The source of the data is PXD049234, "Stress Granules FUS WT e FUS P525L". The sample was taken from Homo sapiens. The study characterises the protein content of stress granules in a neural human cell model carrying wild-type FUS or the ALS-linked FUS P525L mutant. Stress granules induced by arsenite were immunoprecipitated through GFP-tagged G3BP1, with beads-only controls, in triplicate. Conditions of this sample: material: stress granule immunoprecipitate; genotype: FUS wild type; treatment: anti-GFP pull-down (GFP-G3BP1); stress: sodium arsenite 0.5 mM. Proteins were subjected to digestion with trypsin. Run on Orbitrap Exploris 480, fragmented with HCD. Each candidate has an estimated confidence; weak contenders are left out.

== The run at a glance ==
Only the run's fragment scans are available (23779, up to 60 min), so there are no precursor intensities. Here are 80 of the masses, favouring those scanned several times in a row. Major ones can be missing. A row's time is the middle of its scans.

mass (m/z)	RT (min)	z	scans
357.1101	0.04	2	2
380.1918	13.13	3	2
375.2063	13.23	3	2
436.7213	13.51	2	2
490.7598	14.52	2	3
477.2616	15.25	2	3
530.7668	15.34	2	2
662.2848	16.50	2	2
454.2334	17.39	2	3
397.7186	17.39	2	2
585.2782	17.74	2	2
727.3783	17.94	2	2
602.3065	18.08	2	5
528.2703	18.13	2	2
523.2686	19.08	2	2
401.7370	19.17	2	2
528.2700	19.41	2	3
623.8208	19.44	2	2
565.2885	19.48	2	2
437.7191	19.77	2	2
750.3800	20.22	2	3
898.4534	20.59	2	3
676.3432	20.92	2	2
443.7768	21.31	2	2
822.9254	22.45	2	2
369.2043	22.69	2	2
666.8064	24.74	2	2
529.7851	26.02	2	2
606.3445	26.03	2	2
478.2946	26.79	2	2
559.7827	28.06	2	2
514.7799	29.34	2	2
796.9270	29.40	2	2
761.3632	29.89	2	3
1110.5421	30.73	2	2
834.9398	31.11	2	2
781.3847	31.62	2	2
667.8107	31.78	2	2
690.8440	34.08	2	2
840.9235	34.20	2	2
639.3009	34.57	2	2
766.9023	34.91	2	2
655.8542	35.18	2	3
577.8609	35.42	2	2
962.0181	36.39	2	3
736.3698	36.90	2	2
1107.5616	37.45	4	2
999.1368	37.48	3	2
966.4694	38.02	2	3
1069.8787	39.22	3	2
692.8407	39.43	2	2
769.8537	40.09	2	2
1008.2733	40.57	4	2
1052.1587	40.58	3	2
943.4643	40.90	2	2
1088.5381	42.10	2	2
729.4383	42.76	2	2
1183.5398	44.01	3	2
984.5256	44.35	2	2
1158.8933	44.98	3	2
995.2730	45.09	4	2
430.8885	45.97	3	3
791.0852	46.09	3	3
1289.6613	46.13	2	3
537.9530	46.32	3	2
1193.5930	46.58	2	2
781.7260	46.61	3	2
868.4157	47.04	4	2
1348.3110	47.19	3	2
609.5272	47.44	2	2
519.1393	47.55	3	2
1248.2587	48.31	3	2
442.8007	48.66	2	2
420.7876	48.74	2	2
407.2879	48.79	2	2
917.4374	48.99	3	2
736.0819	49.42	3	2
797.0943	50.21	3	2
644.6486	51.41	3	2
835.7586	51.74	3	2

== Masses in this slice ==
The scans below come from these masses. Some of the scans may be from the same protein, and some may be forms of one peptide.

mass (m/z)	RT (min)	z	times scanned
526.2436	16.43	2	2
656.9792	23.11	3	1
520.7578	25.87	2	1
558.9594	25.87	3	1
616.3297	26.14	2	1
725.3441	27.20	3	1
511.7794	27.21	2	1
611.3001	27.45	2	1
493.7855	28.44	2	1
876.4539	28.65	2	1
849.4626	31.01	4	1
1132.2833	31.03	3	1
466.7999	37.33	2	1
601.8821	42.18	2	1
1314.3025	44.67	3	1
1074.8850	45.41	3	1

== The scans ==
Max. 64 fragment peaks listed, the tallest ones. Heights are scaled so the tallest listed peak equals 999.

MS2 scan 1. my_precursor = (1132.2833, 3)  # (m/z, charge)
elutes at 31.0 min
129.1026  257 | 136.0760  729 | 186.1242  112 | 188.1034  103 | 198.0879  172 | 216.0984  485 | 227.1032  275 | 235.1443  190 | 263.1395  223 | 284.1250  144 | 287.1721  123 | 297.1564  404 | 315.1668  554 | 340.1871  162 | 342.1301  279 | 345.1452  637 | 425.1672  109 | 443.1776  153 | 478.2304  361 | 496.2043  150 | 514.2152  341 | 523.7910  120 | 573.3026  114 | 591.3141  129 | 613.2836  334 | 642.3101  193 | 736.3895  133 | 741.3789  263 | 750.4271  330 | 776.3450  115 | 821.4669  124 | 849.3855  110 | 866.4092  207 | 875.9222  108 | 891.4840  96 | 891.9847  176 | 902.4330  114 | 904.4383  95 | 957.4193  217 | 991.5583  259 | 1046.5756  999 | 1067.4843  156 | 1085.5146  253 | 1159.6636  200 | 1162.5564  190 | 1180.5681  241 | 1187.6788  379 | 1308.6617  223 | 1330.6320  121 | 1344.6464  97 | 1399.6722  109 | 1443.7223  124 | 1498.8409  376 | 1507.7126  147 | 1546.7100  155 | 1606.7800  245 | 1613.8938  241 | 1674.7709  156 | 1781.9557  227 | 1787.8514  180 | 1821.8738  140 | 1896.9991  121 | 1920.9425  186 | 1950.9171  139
Top hit: VLGKPEPAAQPVPESLPGEPEILPQAPANAHLK (0.90)
Source protein: Protein AATF (AATF, Q9NY61)
Peak identities:
- 129.10: y1-H2O
- 284.13: int. PGE
- 297.16: int. AQP
- 340.19: int. PEI
- 523.79: y10++
- 750.43: y7
- 821.47: y8
- 891.48: y17++
- 891.98: y17++ isotope
- 991.56: b10
- 1046.58: y10
- 1159.66: y11
- 1187.68: b12
- 1498.84: y14
- 1613.89: b16
- 1781.96: y17
- 1897.00: b19

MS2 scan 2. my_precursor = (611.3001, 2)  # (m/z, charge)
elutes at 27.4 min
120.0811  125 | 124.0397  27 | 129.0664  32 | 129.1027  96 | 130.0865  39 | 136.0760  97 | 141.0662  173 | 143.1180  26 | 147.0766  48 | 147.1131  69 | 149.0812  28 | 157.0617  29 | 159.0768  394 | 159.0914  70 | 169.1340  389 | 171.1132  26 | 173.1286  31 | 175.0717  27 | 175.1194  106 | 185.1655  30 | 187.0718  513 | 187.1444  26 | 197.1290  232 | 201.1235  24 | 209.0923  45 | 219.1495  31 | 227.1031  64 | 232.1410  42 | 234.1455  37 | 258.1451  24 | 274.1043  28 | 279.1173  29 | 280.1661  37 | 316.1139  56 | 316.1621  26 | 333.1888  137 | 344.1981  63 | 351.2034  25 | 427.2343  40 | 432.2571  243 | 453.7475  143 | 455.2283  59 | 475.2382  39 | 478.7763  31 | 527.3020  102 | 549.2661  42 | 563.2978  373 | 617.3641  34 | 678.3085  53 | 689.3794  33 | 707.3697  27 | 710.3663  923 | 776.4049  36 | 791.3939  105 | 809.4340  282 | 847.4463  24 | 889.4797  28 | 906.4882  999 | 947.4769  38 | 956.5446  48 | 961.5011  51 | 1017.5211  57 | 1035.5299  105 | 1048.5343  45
Top hit: GEEPVFMVTGR (0.99)
Source protein: RNA-binding protein MEX3A (MEX3A, A1L020)
Peak identities:
- 120.08: imm. F
- 159.08: a2
- 169.13: int. PV-CO
- 173.13: int. VT-CO
- 175.12: y1
- 187.07: b2
- 197.13: int. PV
- 201.12: int. VT
- 209.09: int. EP-H2O
- 227.10: int. EP
- 232.14: y2
- 258.15: int. VTG
- 279.12: int. FM
- 316.11: b3
- 316.16: y3-NH3
- 333.19: y3
- 344.20: int. PVF
- 432.26: y4
- 453.75: y8++
- 475.24: int. PVFM
- 563.30: y5
- 710.37: y6
- 809.43: y7
- 906.49: y8
- 1017.52: y9-H2O
- 1035.53: y9
Probably mixed in: SSSGLLEWESK, 2+, precursor 611.80. Ions: y1 147.11, b2 175.07, y2 234.15, y4 549.27, y5 678.31, y6 791.39, y8 961.50, y9 1048.53

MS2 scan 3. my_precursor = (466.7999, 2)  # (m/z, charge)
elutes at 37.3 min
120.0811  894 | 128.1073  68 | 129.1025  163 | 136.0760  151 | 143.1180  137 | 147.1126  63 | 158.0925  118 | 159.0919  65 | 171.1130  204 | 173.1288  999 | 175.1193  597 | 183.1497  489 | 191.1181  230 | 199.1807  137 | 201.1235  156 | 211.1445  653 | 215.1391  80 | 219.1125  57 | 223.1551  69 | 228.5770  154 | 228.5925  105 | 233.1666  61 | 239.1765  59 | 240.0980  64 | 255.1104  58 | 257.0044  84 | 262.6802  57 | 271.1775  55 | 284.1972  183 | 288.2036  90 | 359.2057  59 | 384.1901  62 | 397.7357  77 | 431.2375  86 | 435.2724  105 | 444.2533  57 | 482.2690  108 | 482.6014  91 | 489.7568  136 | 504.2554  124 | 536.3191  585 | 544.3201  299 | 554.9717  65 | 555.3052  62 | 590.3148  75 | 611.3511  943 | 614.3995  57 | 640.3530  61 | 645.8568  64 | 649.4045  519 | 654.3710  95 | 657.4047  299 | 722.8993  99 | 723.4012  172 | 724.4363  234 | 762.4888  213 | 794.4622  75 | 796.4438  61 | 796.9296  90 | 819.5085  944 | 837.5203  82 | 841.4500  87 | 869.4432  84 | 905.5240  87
Top hit: IGLLTFIR (0.99)
Source protein: CCR4-NOT transcription complex subunit 2 (CNOT2, Q9NZN8)
Peak identities:
- 120.08: imm. F
- 143.12: a2
- 158.09: y1-NH3
- 171.11: b2
- 175.12: y1
- 271.18: y2-NH3
- 284.20: b3
- 288.20: y2
- 435.27: y3
- 536.32: y4
- 649.40: y5
- 762.49: y6
- 819.51: y7

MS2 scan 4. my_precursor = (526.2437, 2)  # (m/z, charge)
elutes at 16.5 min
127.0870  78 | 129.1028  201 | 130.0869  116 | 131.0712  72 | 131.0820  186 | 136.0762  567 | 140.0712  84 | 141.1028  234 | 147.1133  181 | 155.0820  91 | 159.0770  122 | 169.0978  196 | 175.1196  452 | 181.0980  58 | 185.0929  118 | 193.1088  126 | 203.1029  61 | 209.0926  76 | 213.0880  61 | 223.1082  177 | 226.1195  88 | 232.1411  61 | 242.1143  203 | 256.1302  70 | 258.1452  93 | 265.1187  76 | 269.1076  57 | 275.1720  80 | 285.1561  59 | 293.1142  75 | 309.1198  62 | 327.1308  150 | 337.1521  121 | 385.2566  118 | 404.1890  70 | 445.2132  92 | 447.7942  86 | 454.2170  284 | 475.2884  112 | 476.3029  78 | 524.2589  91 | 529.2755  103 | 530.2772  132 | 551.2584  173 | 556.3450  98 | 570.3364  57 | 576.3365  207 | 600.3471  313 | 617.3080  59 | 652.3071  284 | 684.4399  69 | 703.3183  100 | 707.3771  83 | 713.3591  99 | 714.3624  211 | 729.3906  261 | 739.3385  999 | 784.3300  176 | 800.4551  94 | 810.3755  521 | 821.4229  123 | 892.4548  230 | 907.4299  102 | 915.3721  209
Top hit: SGPASTFNDR (0.99)
Source protein: Leucine--tRNA ligase, cytoplasmic (LARS1, Q9P2J5)
Peak identities:
- 175.12: y1
- 226.12: int. GPA
- 242.11: b3
- 256.13: int. PAS
- 404.19: y3
- 445.21: y8-H2O++
- 454.22: y8++
- 551.26: y4
- 652.31: y5
- 739.34: y6
- 810.38: y7
- 907.43: y8

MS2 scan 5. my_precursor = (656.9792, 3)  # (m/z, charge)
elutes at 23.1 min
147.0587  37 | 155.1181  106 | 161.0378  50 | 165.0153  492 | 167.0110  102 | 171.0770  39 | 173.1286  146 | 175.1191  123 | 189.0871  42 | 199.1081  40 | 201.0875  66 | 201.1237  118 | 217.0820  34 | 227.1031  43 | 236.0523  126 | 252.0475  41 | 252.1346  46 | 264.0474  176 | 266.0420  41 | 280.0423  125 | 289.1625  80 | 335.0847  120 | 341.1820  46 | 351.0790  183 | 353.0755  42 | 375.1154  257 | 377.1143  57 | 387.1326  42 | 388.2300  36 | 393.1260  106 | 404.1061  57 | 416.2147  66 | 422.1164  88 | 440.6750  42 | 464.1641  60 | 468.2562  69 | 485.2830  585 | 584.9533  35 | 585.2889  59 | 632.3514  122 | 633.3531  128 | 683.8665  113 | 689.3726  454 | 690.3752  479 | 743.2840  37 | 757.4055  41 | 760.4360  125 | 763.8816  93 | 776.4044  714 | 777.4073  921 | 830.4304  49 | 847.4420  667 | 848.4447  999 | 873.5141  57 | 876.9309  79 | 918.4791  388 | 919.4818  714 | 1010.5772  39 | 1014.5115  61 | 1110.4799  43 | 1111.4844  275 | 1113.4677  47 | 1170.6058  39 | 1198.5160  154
Top hit: TDPEC(+57.02)PVC(+57.02)HITATQAIR (0.90)
Source protein: RNA-binding protein MEX3A (MEX3A, A1L020)
Peak identities:
- 175.12: y1
- 189.09: a2
- 217.08: b2
- 584.95: y15+++
- 585.29: y15+++ isotope
- 683.87: y12++
- 760.44: y7
- 763.88: y13++
- 873.51: y8
- 876.93: y15++
- 1010.58: y9
- 1170.61: y10

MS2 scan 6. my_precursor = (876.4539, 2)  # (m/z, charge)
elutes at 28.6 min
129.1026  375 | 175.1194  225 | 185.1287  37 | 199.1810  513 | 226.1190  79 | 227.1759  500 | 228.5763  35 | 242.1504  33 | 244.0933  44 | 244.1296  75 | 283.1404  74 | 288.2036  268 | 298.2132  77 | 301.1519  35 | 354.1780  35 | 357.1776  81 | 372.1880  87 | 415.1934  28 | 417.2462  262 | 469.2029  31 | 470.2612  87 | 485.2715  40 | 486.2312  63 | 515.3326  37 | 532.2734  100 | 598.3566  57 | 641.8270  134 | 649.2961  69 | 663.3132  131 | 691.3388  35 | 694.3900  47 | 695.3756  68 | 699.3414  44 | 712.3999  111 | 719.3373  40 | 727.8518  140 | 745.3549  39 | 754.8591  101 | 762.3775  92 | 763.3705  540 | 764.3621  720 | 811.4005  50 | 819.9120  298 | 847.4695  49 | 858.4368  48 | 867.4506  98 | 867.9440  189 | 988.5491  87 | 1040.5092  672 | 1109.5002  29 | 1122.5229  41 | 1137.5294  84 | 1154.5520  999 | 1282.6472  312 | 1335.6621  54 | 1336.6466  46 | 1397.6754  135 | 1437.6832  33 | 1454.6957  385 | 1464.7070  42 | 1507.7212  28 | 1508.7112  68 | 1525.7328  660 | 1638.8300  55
Top hit: ILAGDKNYITMDELR (0.99)
Source protein: Alpha-actinin-1 (ACTN1, P12814)
Peak identities:
- 175.12: y1
- 185.13: int. LA
- 199.18: a2
- 227.18: b2
- 242.15: int. LAG
- 244.09: int. AGD
- 244.13: int. DK
- 288.20: y2
- 298.21: b3
- 301.15: int. GDK
- 357.18: int. LAGD
- 372.19: int. AGDK
- 415.19: int. GDKN
- 417.25: y3
- 470.26: b5
- 532.27: y4
- 598.36: b6
- 641.83: y10++
- 663.31: y5
- 694.39: b7-H2O
- 695.38: b7-NH3
- 699.34: y11++
- 712.40: b7
- 719.34: y12-NH3++
- 727.85: y12++
- 754.86: y13-NH3++
- 763.37: y13++
- 764.36: y6
- 811.40: y14-NH3++
- 819.91: y14++
- 858.44: b8-NH3
- 867.45: p-H2O++
- 867.94: p-NH3++
- 988.55: b9
- 1040.51: y8
- 1137.53: y9-NH3
- 1154.55: y9
- 1282.65: y10
- 1335.66: b12
- 1397.68: y11
- 1454.70: y12
- 1464.71: b13
- 1507.72: y13-H2O
- 1508.71: y13-NH3
- 1525.73: y13
- 1638.83: y14

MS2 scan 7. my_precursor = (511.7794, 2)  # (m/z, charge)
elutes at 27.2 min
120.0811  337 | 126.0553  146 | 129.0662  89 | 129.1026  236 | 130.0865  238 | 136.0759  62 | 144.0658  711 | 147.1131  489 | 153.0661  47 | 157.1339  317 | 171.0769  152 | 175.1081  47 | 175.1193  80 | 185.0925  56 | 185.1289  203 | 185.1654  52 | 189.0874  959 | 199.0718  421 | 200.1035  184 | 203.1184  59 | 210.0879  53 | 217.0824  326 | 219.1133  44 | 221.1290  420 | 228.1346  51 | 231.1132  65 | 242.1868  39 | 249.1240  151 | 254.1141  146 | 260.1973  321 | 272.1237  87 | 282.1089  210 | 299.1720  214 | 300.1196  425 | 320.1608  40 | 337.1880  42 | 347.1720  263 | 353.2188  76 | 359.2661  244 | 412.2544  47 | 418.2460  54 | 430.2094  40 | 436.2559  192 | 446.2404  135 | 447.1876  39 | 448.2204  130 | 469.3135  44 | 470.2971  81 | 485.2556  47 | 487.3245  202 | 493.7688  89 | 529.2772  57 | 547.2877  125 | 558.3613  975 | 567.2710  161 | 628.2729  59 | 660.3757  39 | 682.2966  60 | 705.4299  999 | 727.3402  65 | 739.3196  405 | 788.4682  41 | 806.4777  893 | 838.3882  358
Top hit: DTTFAQVLK (0.99)
Source protein: CCR4-NOT transcription complex subunit 9 (CNOT9, Q92600)
Peak identities:
- 120.08: imm. F
- 129.10: y1-H2O
- 130.09: y1-NH3
- 147.11: y1
- 189.09: a2
- 199.07: b2-H2O
- 200.10: int. AQ
- 217.08: b2
- 219.11: int. FA
- 221.13: int. TF-CO
- 228.13: int. QV
- 231.11: int. TF-H2O
- 242.19: y2-H2O
- 249.12: int. TF
- 260.20: y2
- 299.17: int. AQV
- 300.12: b3-H2O
- 320.16: int. TFA
- 347.17: int. FAQ
- 353.22: y6++
- 359.27: y3
- 412.25: int. AQVL
- 446.24: int. FAQV
- 447.19: b4-H2O
- 448.22: int. TFAQ
- 469.31: y4-H2O
- 470.30: y4-NH3
- 487.32: y4
- 558.36: y5
- 705.43: y6
- 788.47: y7-H2O
- 806.48: y7

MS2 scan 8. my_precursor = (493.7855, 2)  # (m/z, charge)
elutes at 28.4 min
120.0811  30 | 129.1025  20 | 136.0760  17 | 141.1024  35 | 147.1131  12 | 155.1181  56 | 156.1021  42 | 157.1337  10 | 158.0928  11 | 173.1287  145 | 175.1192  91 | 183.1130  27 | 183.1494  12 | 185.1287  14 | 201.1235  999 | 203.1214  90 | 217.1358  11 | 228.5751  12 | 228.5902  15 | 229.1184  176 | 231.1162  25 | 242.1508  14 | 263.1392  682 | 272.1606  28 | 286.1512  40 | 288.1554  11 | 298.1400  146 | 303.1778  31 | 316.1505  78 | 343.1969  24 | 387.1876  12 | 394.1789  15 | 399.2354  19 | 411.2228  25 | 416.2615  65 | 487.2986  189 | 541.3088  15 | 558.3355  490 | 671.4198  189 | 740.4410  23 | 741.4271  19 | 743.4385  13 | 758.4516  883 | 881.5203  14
Top hit: DISLAALQR (0.99)
Source protein: mRNA-decapping enzyme 1B (DCP1B, Q8IZD4)
Peak identities:
- 157.13: int. LA-CO
- 158.09: y1-NH3
- 175.12: y1
- 185.13: int. LA
- 201.12: a2
- 229.12: b2
- 242.15: int. LQ
- 272.16: int. SLA
- 286.15: y2-NH3
- 288.16: a3
- 298.14: b3-H2O
- 303.18: y2
- 316.15: b3
- 343.20: int. SLAA
- 399.24: y3-NH3
- 411.22: b4-H2O
- 416.26: y3
- 487.30: y4
- 541.31: y5-NH3
- 558.34: y5
- 671.42: y6
- 740.44: y7-H2O
- 741.43: y7-NH3
- 758.45: y7

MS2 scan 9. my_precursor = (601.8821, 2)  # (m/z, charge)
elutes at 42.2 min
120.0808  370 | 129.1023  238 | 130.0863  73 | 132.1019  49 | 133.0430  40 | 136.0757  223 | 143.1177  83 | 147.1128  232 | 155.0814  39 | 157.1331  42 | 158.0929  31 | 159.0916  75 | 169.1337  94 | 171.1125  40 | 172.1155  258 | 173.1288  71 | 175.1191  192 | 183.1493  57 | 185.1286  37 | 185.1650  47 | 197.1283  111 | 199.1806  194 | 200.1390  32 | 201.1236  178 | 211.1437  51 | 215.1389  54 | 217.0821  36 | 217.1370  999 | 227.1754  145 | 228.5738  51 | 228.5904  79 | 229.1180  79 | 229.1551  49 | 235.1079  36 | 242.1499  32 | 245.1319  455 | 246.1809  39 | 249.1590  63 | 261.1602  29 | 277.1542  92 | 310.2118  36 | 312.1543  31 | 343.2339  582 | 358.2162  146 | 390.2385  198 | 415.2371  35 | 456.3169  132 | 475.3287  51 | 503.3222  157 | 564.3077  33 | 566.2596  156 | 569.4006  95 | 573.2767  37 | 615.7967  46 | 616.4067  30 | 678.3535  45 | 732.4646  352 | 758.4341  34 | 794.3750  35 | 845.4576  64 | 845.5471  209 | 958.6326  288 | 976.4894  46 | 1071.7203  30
Top hit: MILIYLLPVK (0.99)
Source protein: PCI domain-containing protein 2 (PCID2, Q5JVF3)
Peak identities:
- 129.10: y1-H2O
- 130.09: y1-NH3
- 136.08: imm. Y
- 147.11: y1
- 169.13: int. PV-CO
- 183.15: int. LP-CO
- 197.13: int. PV
- 199.18: int. IL-CO
- 211.14: int. LP
- 217.14: a2
- 227.18: int. IL
- 229.16: y2-NH3
- 245.13: b2
- 246.18: y2
- 249.16: int. IY-CO
- 277.15: int. IY
- 310.21: int. LPV
- 343.23: y3
- 358.22: b3
- 390.24: int. LIY
- 456.32: y4
- 503.32: int. ILIY
- 569.40: y5
- 732.46: y6
- 845.55: y7
- 958.63: y8
- 1071.72: y9

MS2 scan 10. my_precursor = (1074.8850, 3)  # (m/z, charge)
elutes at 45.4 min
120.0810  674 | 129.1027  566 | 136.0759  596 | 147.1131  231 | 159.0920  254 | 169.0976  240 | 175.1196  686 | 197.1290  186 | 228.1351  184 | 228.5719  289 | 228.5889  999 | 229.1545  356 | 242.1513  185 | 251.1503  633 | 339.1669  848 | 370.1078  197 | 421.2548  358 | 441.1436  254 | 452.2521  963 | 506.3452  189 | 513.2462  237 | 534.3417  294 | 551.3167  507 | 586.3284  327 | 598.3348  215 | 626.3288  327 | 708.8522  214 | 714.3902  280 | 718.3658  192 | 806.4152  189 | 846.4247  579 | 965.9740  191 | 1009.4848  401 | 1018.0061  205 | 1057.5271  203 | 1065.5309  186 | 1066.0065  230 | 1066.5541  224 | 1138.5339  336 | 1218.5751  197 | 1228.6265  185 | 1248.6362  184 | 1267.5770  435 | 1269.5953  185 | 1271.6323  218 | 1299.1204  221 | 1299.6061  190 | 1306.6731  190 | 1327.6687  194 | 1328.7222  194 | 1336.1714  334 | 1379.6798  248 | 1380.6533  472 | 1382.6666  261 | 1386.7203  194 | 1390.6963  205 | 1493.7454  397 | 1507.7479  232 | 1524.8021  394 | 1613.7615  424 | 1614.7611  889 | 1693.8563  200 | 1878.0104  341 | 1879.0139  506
Top hit: APSGLQGPPQAHQFISLLLEEYGALC(+57.02)QAAR (0.90)
Source protein: Protein FAM193A (FAM193A, P78312)
Peak identities:
- 120.08: imm. F
- 136.08: imm. Y
- 169.10: b2
- 175.12: y1
- 228.14: a3
- 242.15: int. GAL
- 708.85: b14++
- 718.37: y6
- 846.42: y8
- 1009.48: y9
- 1138.53: y10
- 1267.58: y11
- 1306.67: y23++
- 1380.65: y12
- 1390.70: y25-NH3++
- 1493.75: y13
- 1693.86: y15

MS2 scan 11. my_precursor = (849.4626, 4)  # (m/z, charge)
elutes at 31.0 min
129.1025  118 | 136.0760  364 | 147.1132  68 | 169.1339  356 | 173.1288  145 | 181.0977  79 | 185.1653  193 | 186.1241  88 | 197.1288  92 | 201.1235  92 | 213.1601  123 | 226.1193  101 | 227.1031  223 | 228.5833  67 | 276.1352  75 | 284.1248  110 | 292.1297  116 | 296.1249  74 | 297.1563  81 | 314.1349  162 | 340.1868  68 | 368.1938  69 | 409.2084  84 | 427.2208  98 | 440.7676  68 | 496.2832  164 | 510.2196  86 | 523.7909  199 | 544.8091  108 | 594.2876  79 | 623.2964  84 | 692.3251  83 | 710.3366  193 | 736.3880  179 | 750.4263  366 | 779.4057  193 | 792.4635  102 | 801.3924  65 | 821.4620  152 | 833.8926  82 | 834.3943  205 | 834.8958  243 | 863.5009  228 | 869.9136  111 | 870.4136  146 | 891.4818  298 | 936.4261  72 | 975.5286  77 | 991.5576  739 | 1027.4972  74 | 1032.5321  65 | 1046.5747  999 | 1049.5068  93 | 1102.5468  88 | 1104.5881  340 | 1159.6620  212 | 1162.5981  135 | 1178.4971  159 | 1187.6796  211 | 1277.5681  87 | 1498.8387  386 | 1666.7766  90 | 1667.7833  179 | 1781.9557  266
Same neutral mass as scan 1, in a different charge state and at about the same time. Recurring here: that scan's y7, y8, y10, y10++, y11, y14, y17 and y17++.
Top hit: VLGKPEPAAQPVPESLPGEPEILPQAPANAHLK (0.90)
Source protein: Protein AATF (AATF, Q9NY61)
Peak identities:
- 129.10: y1-H2O
- 147.11: y1
- 169.13: int. PV-CO
- 173.13: int. SL-CO
- 185.17: a2
- 186.12: int. GK
- 197.13: int. PV
- 201.12: int. SL
- 213.16: b2
- 226.12: int. QP
- 227.10: int. PE
- 284.12: int. PGE
- 296.12: int. PES-H2O
- 297.16: int. AQP
- 314.13: int. PES
- 340.19: int. PEI
- 368.19: int. PAAQ
- 427.22: int. PESL
- 496.28: b10++
- 510.22: int. PGEPE
- 523.79: y10++
- 544.81: b11++
- 594.29: int. PEPAAQ
- 750.43: y7
- 792.46: b8
- 821.46: y8
- 863.50: b9
- 891.48: y17++
- 991.56: b10
- 1046.57: y10
- 1104.59: y21++
- 1159.66: y11
- 1187.68: b12
- 1498.84: y14
- 1781.96: y17

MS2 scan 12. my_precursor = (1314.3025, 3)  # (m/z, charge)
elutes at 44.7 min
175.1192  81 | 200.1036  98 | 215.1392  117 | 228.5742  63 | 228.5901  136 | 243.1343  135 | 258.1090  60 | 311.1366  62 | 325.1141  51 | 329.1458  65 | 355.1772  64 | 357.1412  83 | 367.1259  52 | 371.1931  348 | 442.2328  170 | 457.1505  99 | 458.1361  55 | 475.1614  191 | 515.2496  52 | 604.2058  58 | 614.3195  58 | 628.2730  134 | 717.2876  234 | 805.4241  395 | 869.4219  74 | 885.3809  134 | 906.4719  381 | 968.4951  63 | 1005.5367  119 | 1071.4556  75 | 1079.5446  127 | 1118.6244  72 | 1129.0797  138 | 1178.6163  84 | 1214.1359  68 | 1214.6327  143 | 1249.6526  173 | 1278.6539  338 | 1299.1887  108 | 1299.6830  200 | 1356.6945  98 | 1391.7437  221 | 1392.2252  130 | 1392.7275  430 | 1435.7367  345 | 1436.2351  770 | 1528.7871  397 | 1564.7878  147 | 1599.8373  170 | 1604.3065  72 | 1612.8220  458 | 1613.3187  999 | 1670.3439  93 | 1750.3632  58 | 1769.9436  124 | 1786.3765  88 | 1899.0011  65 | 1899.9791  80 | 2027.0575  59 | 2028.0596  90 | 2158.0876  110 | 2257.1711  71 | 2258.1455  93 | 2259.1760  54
Top hit: IEQAC(+57.02)DPAWSADVAAVVMQEGLAHIC(+57.02)LVTPSMTLTR (0.99)
Source protein: Protein pelota homolog (PELO, Q9BRX2)
Peak identities:
- 175.12: y1
- 200.10: int. QA
- 215.14: a2
- 243.13: b2
- 258.11: int. EQ
- 311.14: int. EQA-H2O
- 329.15: int. EQA
- 355.18: int. PAW
- 371.19: b3
- 442.23: b4
- 475.16: int. QAC(+57.02)D
- 628.27: int. PAWSAD
- 717.29: b6
- 805.42: y7
- 885.38: b8
- 906.47: y8
- 1005.54: y9
- 1071.46: b9
- 1079.54: y19++
- 1118.62: y10
- 1129.08: y20++
- 1178.62: y21++
- 1214.14: y22++
- 1214.63: y22++ isotope
- 1249.65: y23++
- 1278.65: y11
- 1299.19: y24++
- 1299.68: y24++ isotope
- 1356.69: y25++
- 1391.74: y12
- 1392.23: y26++
- 1435.74: y27++
- 1436.24: y27++ isotope
- 1528.79: y13
- 1599.84: y14
- 1604.31: y30-NH3++
- 1612.82: y30++
- 1613.32: y30++ isotope
- 1670.34: y31++
- 1750.36: y32++
- 1769.94: y16
- 1899.00: y17
- 2027.06: y18
- 2028.06: y18 isotope
- 2158.09: y19
- 2257.17: y20

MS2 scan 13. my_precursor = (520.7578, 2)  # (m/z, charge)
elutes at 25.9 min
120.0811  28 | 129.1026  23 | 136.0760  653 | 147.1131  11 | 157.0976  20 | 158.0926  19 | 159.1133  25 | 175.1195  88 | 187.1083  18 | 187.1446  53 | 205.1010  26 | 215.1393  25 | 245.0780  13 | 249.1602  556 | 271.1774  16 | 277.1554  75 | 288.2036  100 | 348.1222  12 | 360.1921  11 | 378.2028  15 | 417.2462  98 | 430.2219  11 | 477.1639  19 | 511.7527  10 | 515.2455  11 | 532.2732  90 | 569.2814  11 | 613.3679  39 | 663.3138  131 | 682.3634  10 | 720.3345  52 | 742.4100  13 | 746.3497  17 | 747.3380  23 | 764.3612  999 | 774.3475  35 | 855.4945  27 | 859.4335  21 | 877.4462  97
Relative to scan 6, the neutral mass is about 711.39 Da lighter. Shared peaks include scan 6's y1, y2, y3, y4, y5 and y6. Moved by the same mass: scan 6's b9 to 277.16 (b2 here).
Top hit: YITMDELR (0.99)
Source protein: Alpha-actinin-1 (ACTN1, P12814)
Peak identities:
- 136.08: imm. Y
- 158.09: y1-NH3
- 175.12: y1
- 187.14: int. IT-CO
- 215.14: int. IT
- 245.08: int. DE
- 249.16: a2
- 271.18: y2-NH3
- 277.16: b2
- 288.20: y2
- 348.12: int. TMD
- 360.19: b3-H2O
- 378.20: b3
- 417.25: y3
- 430.22: y7-H2O++
- 477.16: int. TMDE
- 511.75: p-H2O++
- 515.25: y4-NH3
- 532.27: y4
- 663.31: y5
- 746.35: y6-H2O
- 747.34: y6-NH3
- 764.36: y6
- 859.43: y7-H2O
- 877.45: y7

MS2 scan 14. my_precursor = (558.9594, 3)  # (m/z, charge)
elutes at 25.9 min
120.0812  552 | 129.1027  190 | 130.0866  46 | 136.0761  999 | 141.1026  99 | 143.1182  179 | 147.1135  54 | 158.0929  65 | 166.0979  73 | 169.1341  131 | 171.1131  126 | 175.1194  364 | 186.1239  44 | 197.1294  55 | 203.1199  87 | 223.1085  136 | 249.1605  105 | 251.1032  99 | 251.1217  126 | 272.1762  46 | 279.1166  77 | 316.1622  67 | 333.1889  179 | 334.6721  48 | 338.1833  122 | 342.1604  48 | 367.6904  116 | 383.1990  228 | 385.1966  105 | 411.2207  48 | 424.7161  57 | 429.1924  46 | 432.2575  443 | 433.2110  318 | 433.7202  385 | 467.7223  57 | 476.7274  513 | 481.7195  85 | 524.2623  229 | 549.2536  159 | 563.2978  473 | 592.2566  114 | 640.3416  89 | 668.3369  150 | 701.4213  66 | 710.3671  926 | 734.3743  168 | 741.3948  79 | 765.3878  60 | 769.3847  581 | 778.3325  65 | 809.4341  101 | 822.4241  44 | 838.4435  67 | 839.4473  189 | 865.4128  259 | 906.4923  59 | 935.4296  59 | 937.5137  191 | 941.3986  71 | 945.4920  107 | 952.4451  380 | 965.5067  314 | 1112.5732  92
Compared with scan 2, the neutral mass is about 453.27 Da heavier. Recurring here: that scan's y1, y3, y4, y5, y6, y7 and y8. Moved by the same mass: scan 2's b2 to 640.34 (b6 here), b3 to 769.38 (b7 here).
Top hit: TPVRGEEPVFMVTGR (0.99)
Source protein: RNA-binding protein MEX3A (MEX3A, A1L020)
Peak identities:
- 120.08: imm. F
- 158.09: y1-NH3
- 169.13: int. PV-CO
- 171.11: a2
- 175.12: y1
- 197.13: int. PV
- 251.12: int. FM-CO
- 279.12: int. FM
- 316.16: y3-NH3
- 333.19: y3
- 385.20: b7++
- 424.72: b8-H2O++
- 432.26: y4
- 433.72: b8++
- 563.30: y5
- 640.34: b6
- 668.34: int. PVRGEE
- 710.37: y6
- 741.39: a7
- 769.38: b7
- 809.43: y7
- 906.49: y8
- 937.51: a9
- 965.51: b9
- 1112.57: b10

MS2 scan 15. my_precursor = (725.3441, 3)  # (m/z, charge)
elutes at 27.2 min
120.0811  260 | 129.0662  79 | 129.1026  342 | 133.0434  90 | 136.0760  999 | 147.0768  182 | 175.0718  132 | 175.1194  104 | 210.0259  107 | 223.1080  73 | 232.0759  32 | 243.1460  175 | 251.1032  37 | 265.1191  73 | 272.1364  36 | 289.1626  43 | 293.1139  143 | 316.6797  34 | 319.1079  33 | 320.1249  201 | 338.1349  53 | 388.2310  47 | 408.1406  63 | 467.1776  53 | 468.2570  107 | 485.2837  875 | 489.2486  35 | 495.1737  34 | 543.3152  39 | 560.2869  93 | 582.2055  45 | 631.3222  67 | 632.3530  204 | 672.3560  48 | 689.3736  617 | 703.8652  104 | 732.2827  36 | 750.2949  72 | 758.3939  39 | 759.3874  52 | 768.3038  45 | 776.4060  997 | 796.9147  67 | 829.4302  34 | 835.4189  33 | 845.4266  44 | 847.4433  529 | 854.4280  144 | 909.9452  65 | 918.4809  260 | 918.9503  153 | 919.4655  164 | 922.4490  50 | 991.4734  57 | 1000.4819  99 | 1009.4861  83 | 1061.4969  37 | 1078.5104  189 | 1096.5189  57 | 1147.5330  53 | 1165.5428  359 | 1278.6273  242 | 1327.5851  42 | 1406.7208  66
Top hit: FLTDRVDAC(+57.02)SDQDNVYKK (0.60); something unlisted (0.40)
Source protein: Zinc finger protein 654 (ZNF654, Q8IZM8), if the peptide is right
Peak identities:
- 120.08: imm. F
- 129.10: y1-H2O
- 133.04: imm. C(cam)
- 136.08: imm. Y
- 243.15: b2-H2O
- 319.11: int. AC(+57.02)S
- 829.43: b7-H2O
- 847.44: b7
- 918.48: b8
- 991.47: y8-H2O
- 1009.49: y8
- 1061.50: b9-NH3
- 1078.51: b9
- 1096.52: y9
- 1147.53: b10-H2O
- 1165.54: b10
- 1327.59: y11

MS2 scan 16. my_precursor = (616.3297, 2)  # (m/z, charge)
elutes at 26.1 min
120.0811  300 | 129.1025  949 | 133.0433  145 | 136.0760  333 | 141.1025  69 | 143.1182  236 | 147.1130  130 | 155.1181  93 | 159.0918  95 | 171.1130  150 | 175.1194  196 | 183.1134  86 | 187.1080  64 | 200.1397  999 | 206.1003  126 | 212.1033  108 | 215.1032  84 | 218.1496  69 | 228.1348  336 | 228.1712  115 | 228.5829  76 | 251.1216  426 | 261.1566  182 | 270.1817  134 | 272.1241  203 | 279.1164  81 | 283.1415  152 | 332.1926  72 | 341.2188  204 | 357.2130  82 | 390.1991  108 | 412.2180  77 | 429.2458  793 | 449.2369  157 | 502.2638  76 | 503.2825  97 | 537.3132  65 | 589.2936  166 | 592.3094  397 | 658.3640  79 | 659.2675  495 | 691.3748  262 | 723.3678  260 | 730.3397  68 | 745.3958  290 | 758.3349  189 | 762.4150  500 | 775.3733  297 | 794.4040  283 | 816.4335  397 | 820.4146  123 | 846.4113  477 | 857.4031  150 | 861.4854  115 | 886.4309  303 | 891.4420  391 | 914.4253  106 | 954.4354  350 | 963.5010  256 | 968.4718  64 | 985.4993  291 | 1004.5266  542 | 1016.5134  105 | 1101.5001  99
Top hit: NILAEELSTNK (0.99)
Source protein: Progesterone-induced-blocking factor 1 (PIBF1, Q8WXW3)
Peak identities:
- 129.10: y1-H2O
- 147.11: y1
- 200.14: a2
- 228.13: b2
- 261.16: y2
- 341.22: b3
- 449.24: y4
- 891.44: y8
- 1004.53: y9
Probably mixed in: VKPPEGYDVVAVYPNAK, 3+, precursor 616.00. Ions: y2 218.15, b2 228.17, y3 332.19, y4 429.25, y5 592.31, y6 691.37, y7 762.42, y8 861.49, b8 886.43, b9 985.50

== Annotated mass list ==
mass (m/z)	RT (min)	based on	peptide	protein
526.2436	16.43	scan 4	SGPASTFNDR	LARS1
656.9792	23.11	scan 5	TDPEC(+57.02)PVC(+57.02)HITATQAIR	MEX3A
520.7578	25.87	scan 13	YITMDELR	ACTN1
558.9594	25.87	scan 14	TPVRGEEPVFMVTGR	MEX3A
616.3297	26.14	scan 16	NILAEELSTNK	PIBF1
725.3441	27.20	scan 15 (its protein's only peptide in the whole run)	FLTDRVDAC(+57.02)SDQDNVYKK (uncertain)	ZNF654, if the peptide is right (rests on one peptide)
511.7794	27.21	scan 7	DTTFAQVLK	CNOT9
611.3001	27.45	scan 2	GEEPVFMVTGR	MEX3A
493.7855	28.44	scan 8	DISLAALQR	DCP1B
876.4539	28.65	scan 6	ILAGDKNYITMDELR	ACTN1
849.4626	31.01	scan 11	VLGKPEPAAQPVPESLPGEPEILPQAPANAHLK	AATF
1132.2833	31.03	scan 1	VLGKPEPAAQPVPESLPGEPEILPQAPANAHLK	AATF
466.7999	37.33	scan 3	IGLLTFIR	CNOT2
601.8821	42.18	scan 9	MILIYLLPVK	PCID2
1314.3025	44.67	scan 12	IEQAC(+57.02)DPAWSADVAAVVMQEGLAHIC(+57.02)LVTPSMTLTR	PELO
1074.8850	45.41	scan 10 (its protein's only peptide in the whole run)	APSGLQGPPQAHQFISLLLEEYGALC(+57.02)QAAR	FAM193A (rests on one peptide)

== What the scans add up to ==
- Scans 2, 5 and 14: 3 peptides of RNA-binding protein MEX3A (MEX3A, A1L020). These scans cover residues 168-182 and 501-517 of its 520 residues.
- Scans 6 and 13: 2 peptides of Alpha-actinin-1 (ACTN1, P12814). These scans cover residues 835-849 of its 892 residues.